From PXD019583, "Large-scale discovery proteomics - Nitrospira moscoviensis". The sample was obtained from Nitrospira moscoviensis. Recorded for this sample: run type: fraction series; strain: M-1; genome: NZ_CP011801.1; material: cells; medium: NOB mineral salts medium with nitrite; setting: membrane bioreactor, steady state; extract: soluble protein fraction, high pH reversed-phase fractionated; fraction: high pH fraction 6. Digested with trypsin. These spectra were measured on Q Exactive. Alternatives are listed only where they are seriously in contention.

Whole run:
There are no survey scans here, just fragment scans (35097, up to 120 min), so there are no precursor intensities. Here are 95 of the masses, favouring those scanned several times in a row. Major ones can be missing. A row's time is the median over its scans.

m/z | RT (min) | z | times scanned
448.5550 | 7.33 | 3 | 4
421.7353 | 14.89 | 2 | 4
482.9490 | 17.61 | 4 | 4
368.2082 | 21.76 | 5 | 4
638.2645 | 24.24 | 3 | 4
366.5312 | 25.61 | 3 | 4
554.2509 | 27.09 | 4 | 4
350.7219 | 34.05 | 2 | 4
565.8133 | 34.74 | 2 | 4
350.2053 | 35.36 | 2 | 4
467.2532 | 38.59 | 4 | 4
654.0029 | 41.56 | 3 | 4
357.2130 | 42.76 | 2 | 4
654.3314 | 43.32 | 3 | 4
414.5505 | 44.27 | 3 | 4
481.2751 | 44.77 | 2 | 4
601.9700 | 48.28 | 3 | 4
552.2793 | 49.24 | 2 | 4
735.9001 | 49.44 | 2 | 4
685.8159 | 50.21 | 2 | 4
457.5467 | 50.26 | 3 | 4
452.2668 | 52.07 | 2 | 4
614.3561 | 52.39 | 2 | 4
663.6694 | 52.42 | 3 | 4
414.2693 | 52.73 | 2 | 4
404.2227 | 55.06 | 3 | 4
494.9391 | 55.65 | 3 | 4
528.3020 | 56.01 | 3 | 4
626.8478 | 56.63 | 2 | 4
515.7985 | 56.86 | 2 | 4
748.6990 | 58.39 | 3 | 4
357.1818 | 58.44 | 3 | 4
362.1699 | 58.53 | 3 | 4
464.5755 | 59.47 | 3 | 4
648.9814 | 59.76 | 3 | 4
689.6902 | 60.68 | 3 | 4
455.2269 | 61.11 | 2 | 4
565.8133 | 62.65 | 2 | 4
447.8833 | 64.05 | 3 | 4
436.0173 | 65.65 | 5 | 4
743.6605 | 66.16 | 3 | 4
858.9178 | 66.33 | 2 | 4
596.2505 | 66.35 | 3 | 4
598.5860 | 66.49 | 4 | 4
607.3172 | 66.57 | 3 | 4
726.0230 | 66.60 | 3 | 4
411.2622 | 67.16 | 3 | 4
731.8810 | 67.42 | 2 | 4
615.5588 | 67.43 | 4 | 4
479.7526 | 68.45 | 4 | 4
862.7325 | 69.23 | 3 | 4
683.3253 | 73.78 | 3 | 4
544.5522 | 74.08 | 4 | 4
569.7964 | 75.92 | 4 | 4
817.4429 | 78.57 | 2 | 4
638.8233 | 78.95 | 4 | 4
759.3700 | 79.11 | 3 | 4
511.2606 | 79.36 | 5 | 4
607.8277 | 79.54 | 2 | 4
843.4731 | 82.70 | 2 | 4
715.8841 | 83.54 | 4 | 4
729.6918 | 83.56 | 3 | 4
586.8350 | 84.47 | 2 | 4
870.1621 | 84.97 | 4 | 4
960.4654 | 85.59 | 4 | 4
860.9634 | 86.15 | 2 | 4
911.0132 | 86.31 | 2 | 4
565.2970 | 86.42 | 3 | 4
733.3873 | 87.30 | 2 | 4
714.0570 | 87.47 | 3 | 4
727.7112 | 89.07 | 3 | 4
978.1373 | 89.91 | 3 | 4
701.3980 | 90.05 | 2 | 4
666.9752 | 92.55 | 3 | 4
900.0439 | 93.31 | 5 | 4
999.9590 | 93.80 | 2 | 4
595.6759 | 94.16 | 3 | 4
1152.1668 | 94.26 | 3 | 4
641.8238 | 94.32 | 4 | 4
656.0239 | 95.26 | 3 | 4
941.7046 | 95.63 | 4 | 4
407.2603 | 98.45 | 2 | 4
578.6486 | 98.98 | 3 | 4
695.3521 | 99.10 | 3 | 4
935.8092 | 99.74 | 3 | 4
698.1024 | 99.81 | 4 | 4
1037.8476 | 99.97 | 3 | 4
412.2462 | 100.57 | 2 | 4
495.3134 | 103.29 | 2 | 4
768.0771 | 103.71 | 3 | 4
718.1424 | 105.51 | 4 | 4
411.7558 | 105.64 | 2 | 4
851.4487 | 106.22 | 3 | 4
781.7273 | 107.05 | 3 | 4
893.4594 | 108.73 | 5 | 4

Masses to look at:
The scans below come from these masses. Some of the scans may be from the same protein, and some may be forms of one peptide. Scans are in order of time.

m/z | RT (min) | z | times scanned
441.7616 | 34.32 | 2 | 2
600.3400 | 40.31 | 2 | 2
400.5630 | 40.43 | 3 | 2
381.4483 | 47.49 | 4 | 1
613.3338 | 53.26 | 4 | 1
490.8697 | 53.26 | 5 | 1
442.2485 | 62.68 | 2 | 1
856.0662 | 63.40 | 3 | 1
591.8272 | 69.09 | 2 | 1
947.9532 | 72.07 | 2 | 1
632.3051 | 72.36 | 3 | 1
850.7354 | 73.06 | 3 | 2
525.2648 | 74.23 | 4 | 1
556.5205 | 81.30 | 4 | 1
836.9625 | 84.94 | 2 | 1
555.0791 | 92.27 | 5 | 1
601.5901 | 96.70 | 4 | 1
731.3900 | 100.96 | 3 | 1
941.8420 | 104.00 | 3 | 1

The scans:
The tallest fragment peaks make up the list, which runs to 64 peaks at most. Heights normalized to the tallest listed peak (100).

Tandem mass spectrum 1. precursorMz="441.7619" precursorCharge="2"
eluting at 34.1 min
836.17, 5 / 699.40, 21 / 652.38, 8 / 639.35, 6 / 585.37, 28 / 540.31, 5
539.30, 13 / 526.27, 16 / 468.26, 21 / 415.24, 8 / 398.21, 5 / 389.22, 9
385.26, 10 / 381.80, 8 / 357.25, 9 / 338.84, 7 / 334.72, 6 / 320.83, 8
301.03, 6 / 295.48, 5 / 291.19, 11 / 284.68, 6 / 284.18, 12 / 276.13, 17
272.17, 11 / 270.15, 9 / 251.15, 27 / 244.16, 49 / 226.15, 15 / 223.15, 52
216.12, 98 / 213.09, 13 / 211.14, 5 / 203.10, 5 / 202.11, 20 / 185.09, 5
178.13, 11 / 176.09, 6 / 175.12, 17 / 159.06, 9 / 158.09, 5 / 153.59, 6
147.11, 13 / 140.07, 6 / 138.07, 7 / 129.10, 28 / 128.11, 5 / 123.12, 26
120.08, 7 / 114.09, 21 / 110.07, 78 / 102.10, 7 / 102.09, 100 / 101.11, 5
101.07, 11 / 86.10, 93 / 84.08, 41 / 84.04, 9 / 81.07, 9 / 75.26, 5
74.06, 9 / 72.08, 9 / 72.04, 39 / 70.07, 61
Peak annotations: y1 147.11 | y2 244.16 | y3 357.25 | b2 251.15 | b3 398.21 | b4 526.27 | b5 639.35 | y1-H2O 129.10 | y2-H2O 226.15 | a2 223.15 | internal-IFQ 389.22 | immonium P 70.07 | immonium Q-NH3 84.04 | immonium K-NH3 84.08 | immonium L/I 86.10 | immonium Q 101.07 | immonium K 101.11 | immonium H 110.07 | immonium F 120.08
Proposed peptide: HIFQLPK [99%]
Source protein: Uncharacterized protein (NITMOv2_1449, A0A0K2GA80)

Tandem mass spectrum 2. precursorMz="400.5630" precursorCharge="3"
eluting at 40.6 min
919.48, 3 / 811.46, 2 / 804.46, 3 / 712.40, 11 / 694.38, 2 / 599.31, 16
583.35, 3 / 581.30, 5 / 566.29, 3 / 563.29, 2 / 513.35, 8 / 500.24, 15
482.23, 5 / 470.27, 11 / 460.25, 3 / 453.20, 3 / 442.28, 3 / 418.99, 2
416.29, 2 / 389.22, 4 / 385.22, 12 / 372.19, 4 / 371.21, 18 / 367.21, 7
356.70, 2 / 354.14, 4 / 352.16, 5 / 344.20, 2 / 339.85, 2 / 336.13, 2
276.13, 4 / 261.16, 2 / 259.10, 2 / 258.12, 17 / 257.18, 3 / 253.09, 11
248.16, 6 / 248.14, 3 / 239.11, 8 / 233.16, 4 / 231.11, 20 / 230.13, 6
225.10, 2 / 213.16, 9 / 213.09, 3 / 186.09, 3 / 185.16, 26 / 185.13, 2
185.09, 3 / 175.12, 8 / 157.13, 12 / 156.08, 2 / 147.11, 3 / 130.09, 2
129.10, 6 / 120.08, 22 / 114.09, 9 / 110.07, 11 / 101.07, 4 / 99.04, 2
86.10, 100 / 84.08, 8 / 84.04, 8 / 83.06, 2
Peak annotations: y1 147.11 | y2 248.16 | y3 385.22 | y4 500.24 | y5 599.31 | y6 712.40 | y6^2+ 356.70 | y7 811.46 | b2 276.13 | b3 389.22 | y1-H2O 129.10 | y1-NH3 130.09 | y3-H2O 367.21 | y4-H2O 482.23 | y5-H2O 581.30 | y6-H2O 694.38 | b2-H2O 258.12 | b2-NH3 259.10 | b3-H2O 371.21 | b3-NH3 372.19 | b4-H2O 470.27 | b5-H2O 583.35 | a1 101.07 | a2 248.14 | internal-IV-CO 185.16 | internal-IV 213.16 | internal-DH-CO 225.10 | internal-FI-CO 233.16 | internal-HT 239.11 | internal-DH 253.09 | internal-FI 261.16 | internal-DHT-H2O 336.13 | internal-VDH 352.16 | internal-DHT 354.14 | internal-VDHT 453.20 | immonium Q-NH3 84.04 | immonium K-NH3 84.08 | immonium L/I 86.10 | immonium H 110.07 | immonium F 120.08
Proposed peptide: QFIVLVDHTK [99%]
Source protein: Ribose-5-phosphate isomerase A (rpiA, A0A0K2G6W0)

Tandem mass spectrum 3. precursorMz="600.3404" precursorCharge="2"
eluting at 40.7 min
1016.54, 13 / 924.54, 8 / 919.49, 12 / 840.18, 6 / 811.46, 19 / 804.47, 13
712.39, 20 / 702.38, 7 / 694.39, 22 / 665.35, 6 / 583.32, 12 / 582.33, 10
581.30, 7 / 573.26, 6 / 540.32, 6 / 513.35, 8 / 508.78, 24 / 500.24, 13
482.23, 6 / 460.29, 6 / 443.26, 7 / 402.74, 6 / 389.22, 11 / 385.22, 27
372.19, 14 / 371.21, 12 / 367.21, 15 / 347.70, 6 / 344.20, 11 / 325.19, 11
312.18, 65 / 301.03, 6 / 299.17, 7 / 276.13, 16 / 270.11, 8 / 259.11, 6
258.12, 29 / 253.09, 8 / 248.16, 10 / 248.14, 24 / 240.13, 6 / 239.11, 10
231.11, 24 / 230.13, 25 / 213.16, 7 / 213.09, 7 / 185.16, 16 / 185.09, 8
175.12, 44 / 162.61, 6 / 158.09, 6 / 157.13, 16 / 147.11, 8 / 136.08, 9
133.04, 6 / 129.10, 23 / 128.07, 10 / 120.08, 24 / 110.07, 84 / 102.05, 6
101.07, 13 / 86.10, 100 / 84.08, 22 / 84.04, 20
The same neutral mass as scan 2, in a different charge state and at about the same time. Recurring here: scan 2's b2, b3, y1, y2, y3, y4, y6 and y7.
Peak annotations: y1 147.11 | y2 248.16 | y3 385.22 | y4 500.24 | y6 712.39 | y7 811.46 | y8 924.54 | b2 276.13 | b3 389.22 | y1-H2O 129.10 | y3-H2O 367.21 | y4-H2O 482.23 | y5-H2O 581.30 | y6-H2O 694.39 | y6-H2O^2+ 347.70 | b2-H2O 258.12 | b2-NH3 259.11 | b3-H2O 371.21 | b3-NH3 372.19 | a1 101.07 | a2 248.14 | internal-IV-CO 185.16 | internal-IV 213.16 | internal-HT 239.11 | internal-DH 253.09 | immonium Q-NH3 84.04 | immonium K-NH3 84.08 | immonium L/I 86.10 | immonium H 110.07 | immonium F 120.08
Proposed peptide: QFIVLVDHTK [99%]
Source protein: Ribose-5-phosphate isomerase A (rpiA, A0A0K2G6W0)

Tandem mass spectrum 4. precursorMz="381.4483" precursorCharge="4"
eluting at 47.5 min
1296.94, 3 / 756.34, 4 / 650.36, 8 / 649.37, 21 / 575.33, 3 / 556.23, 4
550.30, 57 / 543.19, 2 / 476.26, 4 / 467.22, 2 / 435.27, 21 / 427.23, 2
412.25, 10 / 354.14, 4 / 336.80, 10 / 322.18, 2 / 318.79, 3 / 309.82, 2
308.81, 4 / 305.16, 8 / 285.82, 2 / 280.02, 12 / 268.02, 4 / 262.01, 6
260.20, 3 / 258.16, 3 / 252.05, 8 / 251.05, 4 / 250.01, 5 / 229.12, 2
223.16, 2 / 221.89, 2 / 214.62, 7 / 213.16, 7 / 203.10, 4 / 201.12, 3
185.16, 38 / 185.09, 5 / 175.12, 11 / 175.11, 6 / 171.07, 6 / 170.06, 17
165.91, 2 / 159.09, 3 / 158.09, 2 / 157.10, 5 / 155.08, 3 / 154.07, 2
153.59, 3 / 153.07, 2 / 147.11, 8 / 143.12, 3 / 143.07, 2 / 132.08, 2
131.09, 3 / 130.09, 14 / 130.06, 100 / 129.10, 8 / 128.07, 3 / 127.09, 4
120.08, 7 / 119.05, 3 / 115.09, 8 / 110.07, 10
Peak annotations: nothing assigned
Proposed peptide: not identified

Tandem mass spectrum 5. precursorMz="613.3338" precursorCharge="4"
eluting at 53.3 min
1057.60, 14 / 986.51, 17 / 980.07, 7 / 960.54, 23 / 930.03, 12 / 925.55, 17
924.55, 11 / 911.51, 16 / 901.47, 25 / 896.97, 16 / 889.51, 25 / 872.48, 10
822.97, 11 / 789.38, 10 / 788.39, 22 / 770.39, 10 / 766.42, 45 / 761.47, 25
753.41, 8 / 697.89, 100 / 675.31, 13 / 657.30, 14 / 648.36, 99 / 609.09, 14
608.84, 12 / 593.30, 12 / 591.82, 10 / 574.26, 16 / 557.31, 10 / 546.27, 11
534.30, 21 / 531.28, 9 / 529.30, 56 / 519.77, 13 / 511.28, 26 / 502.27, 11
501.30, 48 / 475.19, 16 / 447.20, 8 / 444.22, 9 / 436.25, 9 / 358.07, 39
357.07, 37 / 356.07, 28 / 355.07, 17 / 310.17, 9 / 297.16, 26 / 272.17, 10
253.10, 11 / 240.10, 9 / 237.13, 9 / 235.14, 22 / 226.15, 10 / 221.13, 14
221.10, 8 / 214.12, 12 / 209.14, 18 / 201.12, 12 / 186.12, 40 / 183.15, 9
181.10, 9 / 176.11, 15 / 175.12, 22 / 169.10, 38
Peak annotations: y1 175.12 | y5 502.27 | y9 911.51 | y10^2+ 534.30 | y11^2+ 591.82 | y12^2+ 648.36 | y13^2+ 697.89 | y14^2+ 766.42 | y14^3+ 511.28 | y15^2+ 822.97 | y17^2+ 930.03 | b4-H2O 475.19 | b5-H2O 574.26 | b6-H2O 675.31 | b7-H2O 788.39 | b8-H2O 901.47 | b9-H2O^2+ 519.77 | prec-H2O^4+ 608.84 | prec-H2O^4+ isotope 609.09
Proposed peptide: EPEHVTLIHVIDRPAIQAAQGR [90%]
Source protein: Putative Universal stress protein (NITMOv2_3861, A0A0K2GH07)

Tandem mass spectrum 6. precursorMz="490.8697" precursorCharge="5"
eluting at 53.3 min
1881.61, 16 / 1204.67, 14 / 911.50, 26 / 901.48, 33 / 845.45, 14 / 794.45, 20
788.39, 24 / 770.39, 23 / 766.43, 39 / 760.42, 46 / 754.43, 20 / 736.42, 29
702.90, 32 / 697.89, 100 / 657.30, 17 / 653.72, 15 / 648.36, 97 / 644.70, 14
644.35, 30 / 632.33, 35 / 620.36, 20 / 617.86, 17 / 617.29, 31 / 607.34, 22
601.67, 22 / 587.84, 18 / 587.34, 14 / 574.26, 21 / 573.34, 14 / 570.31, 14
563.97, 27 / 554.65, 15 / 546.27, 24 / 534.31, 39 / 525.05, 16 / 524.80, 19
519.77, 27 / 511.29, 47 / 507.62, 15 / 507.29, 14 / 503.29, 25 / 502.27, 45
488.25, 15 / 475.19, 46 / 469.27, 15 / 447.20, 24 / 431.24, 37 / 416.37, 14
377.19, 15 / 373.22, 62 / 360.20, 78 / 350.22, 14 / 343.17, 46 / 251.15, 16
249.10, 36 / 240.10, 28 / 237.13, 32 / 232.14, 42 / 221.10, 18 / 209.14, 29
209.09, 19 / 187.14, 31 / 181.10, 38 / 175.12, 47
Same neutral mass as scan 5, in a different charge state and at about the same time. The peaks in common include that scan's y1, y5, y9, y10^2+, y12^2+, y13^2+, y14^2+ and y14^3+.
Peak annotations: y1 175.12 | y2 232.14 | y3 360.20 | y4 431.24 | y5 502.27 | y9 911.50 | y10^2+ 534.31 | y12^2+ 648.36 | y13^2+ 697.89 | y14^2+ 766.43 | y14^3+ 511.29 | y17^3+ 620.36 | y3-NH3 343.17 | b2-H2O 209.09 | b4-H2O 475.19 | b5-H2O 574.26 | b7-H2O 788.39 | b8-H2O 901.48 | b9-H2O^2+ 519.77 | b15-H2O^2+ 845.45 | internal-HV-CO 209.14 | internal-HV 237.13 | internal-IH 251.15 | internal-IHV 350.22
Proposed peptide: EPEHVTLIHVIDRPAIQAAQGR [99%]
Source protein: Putative Universal stress protein (NITMOv2_3861, A0A0K2GH07)

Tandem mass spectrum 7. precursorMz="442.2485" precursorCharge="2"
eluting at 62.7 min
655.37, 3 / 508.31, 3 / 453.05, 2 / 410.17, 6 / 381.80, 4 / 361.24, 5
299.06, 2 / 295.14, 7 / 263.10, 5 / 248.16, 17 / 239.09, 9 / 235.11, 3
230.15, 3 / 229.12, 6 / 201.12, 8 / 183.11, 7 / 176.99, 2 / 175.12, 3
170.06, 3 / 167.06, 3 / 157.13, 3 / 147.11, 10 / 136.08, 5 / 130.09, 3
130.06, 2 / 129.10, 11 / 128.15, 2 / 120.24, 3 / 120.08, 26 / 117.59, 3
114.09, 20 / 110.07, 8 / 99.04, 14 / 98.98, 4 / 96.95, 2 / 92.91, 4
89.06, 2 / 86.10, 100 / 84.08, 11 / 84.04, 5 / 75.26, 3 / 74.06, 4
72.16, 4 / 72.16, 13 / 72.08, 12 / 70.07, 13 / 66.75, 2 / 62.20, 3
Peak annotations: y1 147.11 | y2 248.16 | y3 361.24 | y4 508.31 | y5 655.37 | b2 229.12 | y1-H2O 129.10 | y1-NH3 130.09 | y2-H2O 230.15 | a2 201.12 | internal-DF-CO 235.11 | internal-DF 263.10 | internal-FF 295.14 | internal-DFF 410.17 | immonium T 74.06 | immonium K-NH3 84.08 | immonium L/I 86.10 | immonium F 120.08
Proposed peptide: LDFFITK [99%]
Source protein: DUF481 domain-containing protein (NITMOv2_0200, A0A0K2G6T4)

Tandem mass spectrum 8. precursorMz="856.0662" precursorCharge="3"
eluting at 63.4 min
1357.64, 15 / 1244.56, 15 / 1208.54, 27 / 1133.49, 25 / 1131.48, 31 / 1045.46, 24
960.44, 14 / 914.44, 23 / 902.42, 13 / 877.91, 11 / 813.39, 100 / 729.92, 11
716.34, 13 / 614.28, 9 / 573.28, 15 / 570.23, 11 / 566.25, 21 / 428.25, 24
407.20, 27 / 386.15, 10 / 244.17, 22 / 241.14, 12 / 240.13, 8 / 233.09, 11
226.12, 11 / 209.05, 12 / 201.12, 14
Peak annotations: y2 244.17 | y4 428.25 | y7 716.34 | y8 813.39 | y8^2+ 407.20 | y9 914.44 | y10 1045.46 | y11 1208.54 | b10 1131.48 | b10^2+ 566.25 | b11 1244.56 | b12 1357.64 | b11-NH3^2+ 614.28 | a2 201.12 | internal-PGA 226.12 | internal-MT 233.09 | internal-PGAC[+57.0215] 386.15 | internal-PGAC[+57.0215]PS 570.23
Proposed peptide: EVVQHGM[+15.9949]GNYLLYMTPGAC[+57.0215]PSPK via the M+1 peak [90%]
Source protein: Uncharacterized protein (NITMOv2_1449, A0A0K2GA80)

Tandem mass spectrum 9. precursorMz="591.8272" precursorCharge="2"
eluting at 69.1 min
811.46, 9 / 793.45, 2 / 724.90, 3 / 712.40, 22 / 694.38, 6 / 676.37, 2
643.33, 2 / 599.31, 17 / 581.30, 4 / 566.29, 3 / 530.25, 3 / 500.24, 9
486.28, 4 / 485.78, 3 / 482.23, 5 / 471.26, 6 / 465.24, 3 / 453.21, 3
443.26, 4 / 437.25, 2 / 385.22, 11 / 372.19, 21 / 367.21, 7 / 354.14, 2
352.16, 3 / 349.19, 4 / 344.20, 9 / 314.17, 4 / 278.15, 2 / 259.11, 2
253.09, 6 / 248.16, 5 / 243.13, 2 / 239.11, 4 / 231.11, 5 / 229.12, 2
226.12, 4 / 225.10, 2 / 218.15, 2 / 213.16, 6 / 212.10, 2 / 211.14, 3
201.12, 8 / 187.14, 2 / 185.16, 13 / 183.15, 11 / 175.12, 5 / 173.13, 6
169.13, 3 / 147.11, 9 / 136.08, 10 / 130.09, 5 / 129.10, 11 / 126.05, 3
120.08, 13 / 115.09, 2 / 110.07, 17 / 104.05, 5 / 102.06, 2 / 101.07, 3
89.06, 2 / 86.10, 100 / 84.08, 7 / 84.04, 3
Compared with scan 3, this peptide measures about 17.03 Da lighter. Shared peaks include that scan's y1, y2, y3, y4, y6 and y7. Moved by the same mass: scan 3's b2 to 259.11, b3 to 372.19.
Peak annotations: y1 147.11 | y2 248.16 | y3 385.22 | y4 500.24 | y5 599.31 | y6 712.40 | y7 811.46 | b2 259.11 | b3 372.19 | b4 471.26 | y1-H2O 129.10 | y1-NH3 130.09 | y3-H2O 367.21 | y4-H2O 482.23 | y5-H2O 581.30 | y6-H2O 694.38 | y7-H2O 793.45 | a1 84.04 | a2 231.11 | a3 344.20 | a4 443.26 | internal-IV-CO 185.16 | internal-IV 213.16 | internal-DH-CO 225.10 | internal-HT 239.11 | internal-DH 253.09 | internal-VDH 352.16 | internal-DHT 354.14 | internal-VDHT 453.21 | internal-LVDH 465.24 | immonium K-NH3 84.08 | immonium L/I 86.10 | immonium Q 101.07 | immonium H 110.07 | immonium F 120.08
Proposed peptide: [-17.0265]-QFIVLVDHTK [99%]
Source protein: Ribose-5-phosphate isomerase A (rpiA, A0A0K2G6W0)

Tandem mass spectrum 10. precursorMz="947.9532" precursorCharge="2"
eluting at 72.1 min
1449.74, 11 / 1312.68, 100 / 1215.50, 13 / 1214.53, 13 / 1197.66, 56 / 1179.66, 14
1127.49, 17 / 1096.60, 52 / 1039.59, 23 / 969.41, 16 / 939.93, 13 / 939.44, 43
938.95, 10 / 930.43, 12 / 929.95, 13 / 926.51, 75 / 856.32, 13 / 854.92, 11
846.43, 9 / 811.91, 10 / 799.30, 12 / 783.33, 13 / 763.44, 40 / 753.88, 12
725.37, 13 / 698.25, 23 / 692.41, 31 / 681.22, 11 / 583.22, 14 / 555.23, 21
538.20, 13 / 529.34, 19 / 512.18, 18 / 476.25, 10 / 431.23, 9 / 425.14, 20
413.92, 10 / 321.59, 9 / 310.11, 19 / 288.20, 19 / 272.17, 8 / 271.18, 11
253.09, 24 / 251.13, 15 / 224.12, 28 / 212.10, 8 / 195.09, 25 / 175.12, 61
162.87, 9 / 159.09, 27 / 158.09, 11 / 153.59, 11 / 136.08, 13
Peak annotations: y1 175.12 | y2 288.20 | y4 529.34 | y5 692.41 | y6 763.44 | y7 926.51 | y8 1039.59 | y9 1096.60 | y10 1197.66 | y11 1312.68 | y12 1449.74 | y12^2+ 725.37 | y13^2+ 753.88 | y15^2+ 854.92 | b5 583.22 | b6 698.25 | b7 799.30 | b8 856.32 | b9 969.41 | y1-NH3 158.09 | y2-NH3 271.18 | y10-H2O 1179.66 | a5 555.23 | prec-H2O^2+ 938.95 | prec-NH3^2+ 939.44 | internal-GH 195.09 | internal-HD 253.09 | internal-DGH 310.11 | internal-DGHD 425.14 | internal-AYQL 476.25 | immonium Y 136.08 | immonium W 159.09
Proposed peptide: WSDGHDTGIYAYQLLR [99%]
Source protein: Gamma-butyrobetaine hydroxylase-like N-terminal domain-containing protein (NITMOv2_3423, A0A0K2GFS4)

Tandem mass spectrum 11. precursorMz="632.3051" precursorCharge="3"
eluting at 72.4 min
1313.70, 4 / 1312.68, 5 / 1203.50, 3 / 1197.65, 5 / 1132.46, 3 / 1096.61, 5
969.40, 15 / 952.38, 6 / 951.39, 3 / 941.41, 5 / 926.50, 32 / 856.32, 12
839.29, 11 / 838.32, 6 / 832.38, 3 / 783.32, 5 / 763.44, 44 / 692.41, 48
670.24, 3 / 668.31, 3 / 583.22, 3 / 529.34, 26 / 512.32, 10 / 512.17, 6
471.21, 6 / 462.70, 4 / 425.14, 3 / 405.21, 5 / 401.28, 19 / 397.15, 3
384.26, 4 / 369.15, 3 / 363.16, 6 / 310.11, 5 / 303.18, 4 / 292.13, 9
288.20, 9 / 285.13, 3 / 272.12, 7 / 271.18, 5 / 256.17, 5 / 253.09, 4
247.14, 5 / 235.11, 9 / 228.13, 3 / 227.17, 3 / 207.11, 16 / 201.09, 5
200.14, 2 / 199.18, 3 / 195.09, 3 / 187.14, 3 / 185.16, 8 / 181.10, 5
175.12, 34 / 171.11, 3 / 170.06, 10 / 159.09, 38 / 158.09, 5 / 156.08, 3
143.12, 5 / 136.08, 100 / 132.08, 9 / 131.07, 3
Same neutral mass as scan 10, in a different charge state and at about the same time. Shared peaks include that scan's y2, y4, y5, y6, y7, y9, y10 and y11.
Peak annotations: y1 175.12 | y2 288.20 | y3 401.28 | y4 529.34 | y5 692.41 | y6 763.44 | y7 926.50 | y9 1096.61 | y10 1197.65 | y11 1312.68 | b5 583.22 | b8 856.32 | b9 969.40 | b10 1132.46 | b11 1203.50 | y1-NH3 158.09 | y2-NH3 271.18 | y3-NH3 384.26 | y4-NH3 512.32 | b8-H2O 838.32 | b9-H2O 951.39 | a9 941.41 | internal-GI-CO 143.12 | internal-GI 171.11 | internal-GH 195.09 | internal-LL-CO 199.18 | internal-YA-CO 207.11 | internal-LL 227.17 | internal-YA 235.11 | internal-HD 253.09 | internal-YQ 292.13 | internal-DGH 310.11 | internal-AYQ 363.16 | internal-SDGH 397.15 | internal-YQL 405.21 | internal-DGHD 425.14 | immonium Y 136.08 | immonium W 159.09
Proposed peptide: WSDGHDTGIYAYQLLR [99%]
Source protein: Gamma-butyrobetaine hydroxylase-like N-terminal domain-containing protein (NITMOv2_3423, A0A0K2GFS4)

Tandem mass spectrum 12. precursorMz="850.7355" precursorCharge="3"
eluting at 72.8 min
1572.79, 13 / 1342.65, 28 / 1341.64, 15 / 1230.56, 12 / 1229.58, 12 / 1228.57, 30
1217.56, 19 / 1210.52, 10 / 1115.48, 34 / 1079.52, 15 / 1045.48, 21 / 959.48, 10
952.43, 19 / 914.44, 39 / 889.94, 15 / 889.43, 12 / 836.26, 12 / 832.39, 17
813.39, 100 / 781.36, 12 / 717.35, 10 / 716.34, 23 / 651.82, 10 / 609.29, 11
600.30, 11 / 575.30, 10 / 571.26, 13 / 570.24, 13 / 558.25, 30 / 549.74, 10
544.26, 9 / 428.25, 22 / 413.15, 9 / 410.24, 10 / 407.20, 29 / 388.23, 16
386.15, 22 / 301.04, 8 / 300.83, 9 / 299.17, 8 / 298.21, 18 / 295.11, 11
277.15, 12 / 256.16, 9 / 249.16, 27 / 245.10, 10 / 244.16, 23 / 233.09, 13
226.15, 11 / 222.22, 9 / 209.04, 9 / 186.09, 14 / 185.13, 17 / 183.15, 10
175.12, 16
Peak annotations: y2 244.16 | y4 428.25 | y7 716.34 | y8 813.39 | y8^2+ 407.20 | y9 914.44 | y10 1045.48 | b7 781.36 | b9 952.43 | b10 1115.48 | b10^2+ 558.25 | b11 1228.57 | b12 1341.64 | y2-H2O 226.15 | y4-H2O 410.24 | y5-NH3 571.26 | b5-H2O 575.30 | b10-NH3^2+ 549.74 | internal-MT 233.09 | internal-YL-CO 249.16 | internal-YL 277.15 | internal-YM 295.11 | internal-PGAC[+57.0215] 386.15 | b12 isotope 1342.65
Proposed peptide: EVVQHGMGNYLLYMTPGAC[+57.0215]PSPK via the M+1 peak [99%]
Source protein: Uncharacterized protein (NITMOv2_1449, A0A0K2GA80)

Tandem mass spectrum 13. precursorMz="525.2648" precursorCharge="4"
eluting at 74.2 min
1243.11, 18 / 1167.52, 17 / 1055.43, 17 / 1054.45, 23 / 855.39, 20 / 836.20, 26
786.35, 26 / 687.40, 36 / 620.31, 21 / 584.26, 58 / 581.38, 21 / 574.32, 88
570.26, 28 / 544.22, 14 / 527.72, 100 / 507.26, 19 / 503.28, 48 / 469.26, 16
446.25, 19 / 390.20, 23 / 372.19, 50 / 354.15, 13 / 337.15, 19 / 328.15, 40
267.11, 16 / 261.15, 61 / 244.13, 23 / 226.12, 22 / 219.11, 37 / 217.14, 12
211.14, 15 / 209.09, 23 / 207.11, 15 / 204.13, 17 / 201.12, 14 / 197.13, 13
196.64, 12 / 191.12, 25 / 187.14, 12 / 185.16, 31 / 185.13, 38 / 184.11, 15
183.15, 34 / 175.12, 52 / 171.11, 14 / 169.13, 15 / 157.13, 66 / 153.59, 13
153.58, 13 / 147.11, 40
Peak annotations: y1 147.11 | y2 261.15 | y3 390.20 | y4 503.28 | y5 574.32 | y6 687.40 | b2 219.11 | b9^2+ 527.72 | b10 1167.52 | b10^2+ 584.26 | y2-NH3 244.13 | y3-H2O 372.19 | b6-H2O^2+ 328.15 | a2 191.12 | internal-IA-CO 157.13 | internal-IA 185.13 | internal-PHGHD 544.22
Proposed peptide: FAYPHGHDELLMIALENK [99%]
Source protein: Uncharacterized protein (NITMOv2_1449, A0A0K2GA80)

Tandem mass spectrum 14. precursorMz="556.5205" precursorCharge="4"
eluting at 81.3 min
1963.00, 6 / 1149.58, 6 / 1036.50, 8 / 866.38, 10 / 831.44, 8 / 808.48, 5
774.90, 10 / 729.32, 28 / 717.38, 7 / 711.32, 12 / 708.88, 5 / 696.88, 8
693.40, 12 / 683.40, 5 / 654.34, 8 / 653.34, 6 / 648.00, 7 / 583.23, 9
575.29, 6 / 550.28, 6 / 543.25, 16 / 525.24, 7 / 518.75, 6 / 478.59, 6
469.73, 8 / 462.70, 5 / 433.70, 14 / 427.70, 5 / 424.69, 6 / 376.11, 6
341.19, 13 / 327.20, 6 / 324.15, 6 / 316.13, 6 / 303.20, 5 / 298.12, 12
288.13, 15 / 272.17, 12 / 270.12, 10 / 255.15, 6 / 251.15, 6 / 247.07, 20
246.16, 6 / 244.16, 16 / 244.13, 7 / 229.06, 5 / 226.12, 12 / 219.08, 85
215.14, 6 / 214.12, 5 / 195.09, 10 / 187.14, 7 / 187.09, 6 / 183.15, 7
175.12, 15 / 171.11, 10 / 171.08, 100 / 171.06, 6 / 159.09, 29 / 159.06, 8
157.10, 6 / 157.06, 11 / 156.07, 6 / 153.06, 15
Peak annotations: y3 341.19 | y5 543.25 | y6 729.32 | y7 866.38 | y7^2+ 433.70 | y9 1036.50 | y9^2+ 518.75 | y10 1149.58 | y10^2+ 575.29 | y12^2+ 653.34 | y13^2+ 717.38 | y13^3+ 478.59 | y14^2+ 774.90 | y15^2+ 831.44 | b2 247.07 | b3 376.11 | y5-H2O 525.24 | y6-H2O 711.32 | y7-H2O^2+ 424.69 | b2-H2O 229.06 | a2 219.08 | internal-GV 157.10 | internal-LG 171.11 | internal-GH 195.09 | internal-DK 244.13 | internal-IH 251.15 | internal-EW-CO 288.13 | internal-EW-H2O 298.12 | internal-EW 316.13 | internal-HW 324.15 | internal-GVLG 327.20 | immonium W 159.09
Proposed peptide: DMEWLDKGVLGIHWSDGHK [99%]
Source protein: Gamma-butyrobetaine hydroxylase-like N-terminal domain-containing protein (NITMOv2_3423, A0A0K2GFS4)

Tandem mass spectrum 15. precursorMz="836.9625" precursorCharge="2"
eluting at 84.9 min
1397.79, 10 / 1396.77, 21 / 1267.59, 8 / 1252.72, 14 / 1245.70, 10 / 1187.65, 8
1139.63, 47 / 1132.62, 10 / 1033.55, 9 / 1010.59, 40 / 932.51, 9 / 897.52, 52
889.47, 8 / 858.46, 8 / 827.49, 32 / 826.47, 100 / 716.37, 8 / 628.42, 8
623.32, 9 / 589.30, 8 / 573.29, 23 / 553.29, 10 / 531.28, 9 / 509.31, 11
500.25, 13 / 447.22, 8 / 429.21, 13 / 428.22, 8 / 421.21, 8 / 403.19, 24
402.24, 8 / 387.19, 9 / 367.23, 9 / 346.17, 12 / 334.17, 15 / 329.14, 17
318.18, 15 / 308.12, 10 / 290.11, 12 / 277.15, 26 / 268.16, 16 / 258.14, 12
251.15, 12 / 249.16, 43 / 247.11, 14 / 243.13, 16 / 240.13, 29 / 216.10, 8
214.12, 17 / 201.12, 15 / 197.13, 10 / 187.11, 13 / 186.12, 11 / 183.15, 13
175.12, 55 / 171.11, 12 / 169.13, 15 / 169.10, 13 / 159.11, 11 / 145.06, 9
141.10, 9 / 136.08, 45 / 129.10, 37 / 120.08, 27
Peak annotations: y1 175.12 | y5 531.28 | y8 826.47 | y9 897.52 | y10 1010.59 | y11 1139.63 | y12 1252.72 | y14 1396.77 | b2 277.15 | b3 334.17 | b4 421.21 | b4-H2O 403.19 | a2 249.16 | internal-AP-CO 141.10 | internal-GS 145.06 | internal-AP 169.10 | internal-PV-CO 169.13 | internal-GL 171.11 | internal-PV 197.13 | internal-SI 201.12 | internal-GSI-H2O 240.13 | internal-IE 243.13 | internal-GSI 258.14 | internal-APV 268.16 | internal-YGS-H2O 290.11 | internal-YGS 308.12 | internal-APVV 367.23 | immonium Y 136.08
Proposed peptide: LYGSIELAPVVGLADR [99%]
Source protein: ATP phosphoribosyltransferase (hisG, A0A0K2G8S0)

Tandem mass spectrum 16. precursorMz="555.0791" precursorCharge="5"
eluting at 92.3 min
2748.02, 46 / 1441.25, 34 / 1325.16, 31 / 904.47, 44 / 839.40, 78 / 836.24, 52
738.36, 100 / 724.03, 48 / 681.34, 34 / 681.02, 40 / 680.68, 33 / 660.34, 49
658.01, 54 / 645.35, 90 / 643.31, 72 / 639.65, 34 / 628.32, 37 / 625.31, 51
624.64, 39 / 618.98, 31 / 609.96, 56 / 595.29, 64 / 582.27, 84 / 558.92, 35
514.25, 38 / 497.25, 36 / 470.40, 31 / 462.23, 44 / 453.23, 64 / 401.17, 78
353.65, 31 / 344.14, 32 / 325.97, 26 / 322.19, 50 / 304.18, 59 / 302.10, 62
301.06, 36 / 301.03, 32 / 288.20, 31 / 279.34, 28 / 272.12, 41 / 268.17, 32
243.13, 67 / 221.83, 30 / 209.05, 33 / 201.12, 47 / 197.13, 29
Peak annotations: nothing assigned
Proposed peptide: no peptide assigned

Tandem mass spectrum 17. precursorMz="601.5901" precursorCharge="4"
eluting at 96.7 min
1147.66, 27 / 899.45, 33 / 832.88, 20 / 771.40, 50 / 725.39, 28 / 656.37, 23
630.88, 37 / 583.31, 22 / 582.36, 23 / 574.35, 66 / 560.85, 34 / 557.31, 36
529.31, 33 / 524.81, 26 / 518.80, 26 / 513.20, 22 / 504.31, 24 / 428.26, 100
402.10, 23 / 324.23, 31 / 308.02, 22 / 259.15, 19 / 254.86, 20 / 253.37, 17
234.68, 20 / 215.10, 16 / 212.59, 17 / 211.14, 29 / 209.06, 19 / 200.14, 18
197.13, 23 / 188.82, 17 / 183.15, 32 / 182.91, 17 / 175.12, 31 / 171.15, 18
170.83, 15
Peak annotations: y1 175.12 | y4 428.26 | y5 557.31 | y6 656.37 | y7 771.40 | y8 899.45 | b6 725.39 | b10 1147.66 | b10^2+ 574.35 | b11^2+ 630.88 | internal-PL-CO 183.15 | internal-VP 197.13 | internal-PL 211.14 | internal-PLL 324.23
Proposed peptide: RLKPDDVPLLIMLQDVEPVGR [90%]
Source protein: Gamma-butyrobetaine hydroxylase-like N-terminal domain-containing protein (NITMOv2_3423, A0A0K2GFS4)

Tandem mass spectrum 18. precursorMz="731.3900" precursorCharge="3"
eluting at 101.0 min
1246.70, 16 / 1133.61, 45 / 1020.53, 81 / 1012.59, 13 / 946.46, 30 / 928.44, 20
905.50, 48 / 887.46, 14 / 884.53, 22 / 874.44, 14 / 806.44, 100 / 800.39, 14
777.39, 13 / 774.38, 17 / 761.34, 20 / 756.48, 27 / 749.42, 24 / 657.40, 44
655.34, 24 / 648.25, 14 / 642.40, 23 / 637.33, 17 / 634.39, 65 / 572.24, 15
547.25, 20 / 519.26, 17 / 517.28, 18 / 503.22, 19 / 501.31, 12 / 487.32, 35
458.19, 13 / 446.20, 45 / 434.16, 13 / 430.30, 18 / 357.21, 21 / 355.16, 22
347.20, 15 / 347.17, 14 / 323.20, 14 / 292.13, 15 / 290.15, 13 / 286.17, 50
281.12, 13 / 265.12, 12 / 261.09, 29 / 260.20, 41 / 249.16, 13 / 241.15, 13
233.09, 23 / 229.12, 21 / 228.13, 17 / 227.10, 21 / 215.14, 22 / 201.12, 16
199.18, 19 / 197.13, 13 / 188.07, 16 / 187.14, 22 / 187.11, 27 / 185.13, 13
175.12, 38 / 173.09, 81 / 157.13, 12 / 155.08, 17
Peak annotations: y2 260.20 | y3^2+ 187.14 | y4 430.30 | y5 487.32 | y6 634.39 | y7 749.42 | y8 806.44 | y9 905.50 | y10 1020.53 | y11 1133.61 | y12 1246.70 | b2 173.09 | b3 286.17 | b4 357.21 | b8 655.34 | b10 946.46 | b2-H2O 155.08 | b8-H2O 637.33 | b9-H2O 800.39 | b10-H2O 928.44 | internal-AL-CO 157.13 | internal-AL 185.13 | internal-ID-CO 201.12 | internal-GGI 228.13 | internal-ID 229.12 | internal-YQ 292.13 | internal-PGYQ 446.20
Proposed peptide: TALASGPGYQIIDVGDFGGILK [99%]
Source protein: DUF481 domain-containing protein (NITMOv2_0200, A0A0K2G6T4)

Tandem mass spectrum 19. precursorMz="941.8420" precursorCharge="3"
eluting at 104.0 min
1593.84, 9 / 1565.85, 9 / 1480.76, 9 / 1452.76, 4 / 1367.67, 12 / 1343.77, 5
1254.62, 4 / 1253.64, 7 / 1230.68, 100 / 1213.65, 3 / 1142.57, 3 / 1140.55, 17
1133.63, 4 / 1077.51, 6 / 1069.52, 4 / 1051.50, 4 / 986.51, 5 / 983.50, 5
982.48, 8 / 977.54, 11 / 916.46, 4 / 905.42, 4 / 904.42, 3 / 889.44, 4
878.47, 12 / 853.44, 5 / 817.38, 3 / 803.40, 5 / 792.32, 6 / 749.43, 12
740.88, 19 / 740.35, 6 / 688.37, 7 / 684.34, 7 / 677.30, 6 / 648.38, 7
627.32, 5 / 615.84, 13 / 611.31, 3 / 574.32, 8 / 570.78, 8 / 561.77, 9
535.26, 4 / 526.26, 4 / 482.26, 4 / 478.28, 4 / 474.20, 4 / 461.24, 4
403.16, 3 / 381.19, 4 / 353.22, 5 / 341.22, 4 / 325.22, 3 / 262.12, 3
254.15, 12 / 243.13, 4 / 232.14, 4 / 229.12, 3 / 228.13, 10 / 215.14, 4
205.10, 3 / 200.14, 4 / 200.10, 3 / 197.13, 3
Peak annotations: y2 232.14 | y4 478.28 | y6 648.38 | y7 749.43 | y8 878.47 | y9 977.54 | y11 1133.63 | y12 1230.68 | y12^2+ 615.84 | y13 1343.77 | b2 229.12 | b5 611.31 | b6 740.35 | b7 853.44 | b8 982.48 | b9 1069.52 | b9^2+ 535.26 | b10 1140.55 | b10^2+ 570.78 | b11 1253.64 | b11^2+ 627.32 | b12 1367.67 | b12^2+ 684.34 | b13 1480.76 | b13^2+ 740.88 | b14 1593.84 | y12-NH3 1213.65 | b9-H2O 1051.50 | b9-H2O^2+ 526.26 | b10-H2O^2+ 561.77 | a13 1452.76 | a14 1565.85 | internal-LN-CO 200.14 | internal-EL-CO 215.14 | internal-LN 228.13 | internal-EL 243.13 | internal-PGV 254.15 | internal-LNL 341.22 | internal-PGVV 353.22 | internal-PGVVE 482.26
Proposed peptide: IDRPEELESALNLIPGVVETGLFVGR [99%]
Source protein: Ribose-5-phosphate isomerase A (rpiA, A0A0K2G6W0)

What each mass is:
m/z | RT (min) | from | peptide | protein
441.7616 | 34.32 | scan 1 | HIFQLPK | Uncharacterized protein (A0A0K2GA80)
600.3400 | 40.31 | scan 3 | QFIVLVDHTK | rpiA
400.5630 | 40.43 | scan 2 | QFIVLVDHTK | rpiA
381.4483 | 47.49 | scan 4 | no label | -
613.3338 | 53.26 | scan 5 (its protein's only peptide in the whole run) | EPEHVTLIHVIDRPAIQAAQGR | Putative Universal stress protein (A0A0K2GH07) (rests on one peptide)
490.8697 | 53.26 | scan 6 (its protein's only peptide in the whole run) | EPEHVTLIHVIDRPAIQAAQGR | Putative Universal stress protein (A0A0K2GH07) (rests on one peptide)
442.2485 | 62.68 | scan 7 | LDFFITK | DUF481 domain-containing protein (A0A0K2G6T4)
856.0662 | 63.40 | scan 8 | EVVQHGM[+15.9949]GNYLLYMTPGAC[+57.0215]PSPK via the M+1 peak | Uncharacterized protein (A0A0K2GA80)
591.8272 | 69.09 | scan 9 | [-17.0265]-QFIVLVDHTK | rpiA
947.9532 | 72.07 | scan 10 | WSDGHDTGIYAYQLLR | Gamma-butyrobetaine hydroxylase-like N-terminal domain-containing protein (A0A0K2GFS4)
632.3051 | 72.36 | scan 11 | WSDGHDTGIYAYQLLR | Gamma-butyrobetaine hydroxylase-like N-terminal domain-containing protein (A0A0K2GFS4)
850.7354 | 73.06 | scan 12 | EVVQHGMGNYLLYMTPGAC[+57.0215]PSPK via the M+1 peak | Uncharacterized protein (A0A0K2GA80)
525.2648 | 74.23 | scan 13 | FAYPHGHDELLMIALENK | Uncharacterized protein (A0A0K2GA80)
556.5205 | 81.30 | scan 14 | DMEWLDKGVLGIHWSDGHK | Gamma-butyrobetaine hydroxylase-like N-terminal domain-containing protein (A0A0K2GFS4)
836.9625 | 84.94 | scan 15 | LYGSIELAPVVGLADR | hisG
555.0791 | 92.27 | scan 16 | no label | -
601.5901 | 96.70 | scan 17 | RLKPDDVPLLIMLQDVEPVGR | Gamma-butyrobetaine hydroxylase-like N-terminal domain-containing protein (A0A0K2GFS4)
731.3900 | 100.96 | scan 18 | TALASGPGYQIIDVGDFGGILK | DUF481 domain-containing protein (A0A0K2G6T4)
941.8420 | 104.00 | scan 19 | IDRPEELESALNLIPGVVETGLFVGR | rpiA

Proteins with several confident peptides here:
- Scans 1, 8, 12 and 13: 3 peptides of Uncharacterized protein (NITMOv2_1449, A0A0K2GA80). These scans cover residues 70-76, 232-249 and 304-326 of its 331 residues.
- Scans 2, 3, 9 and 19: 2 peptides of Ribose-5-phosphate isomerase A (rpiA, A0A0K2G6W0). These scans cover residues 118-127 and 188-213 of its 233 residues.
- Scans 7 and 18: 2 peptides of DUF481 domain-containing protein (NITMOv2_0200, A0A0K2G6T4). These scans cover residues 191-197 and 219-240 of its 356 residues.
- Scans 10, 11, 14 and 17: 3 peptides of Gamma-butyrobetaine hydroxylase-like N-terminal domain-containing protein (NITMOv2_3423, A0A0K2GFS4). These scans cover residues 10-28, 54-74 and 81-96 of its 118 residues.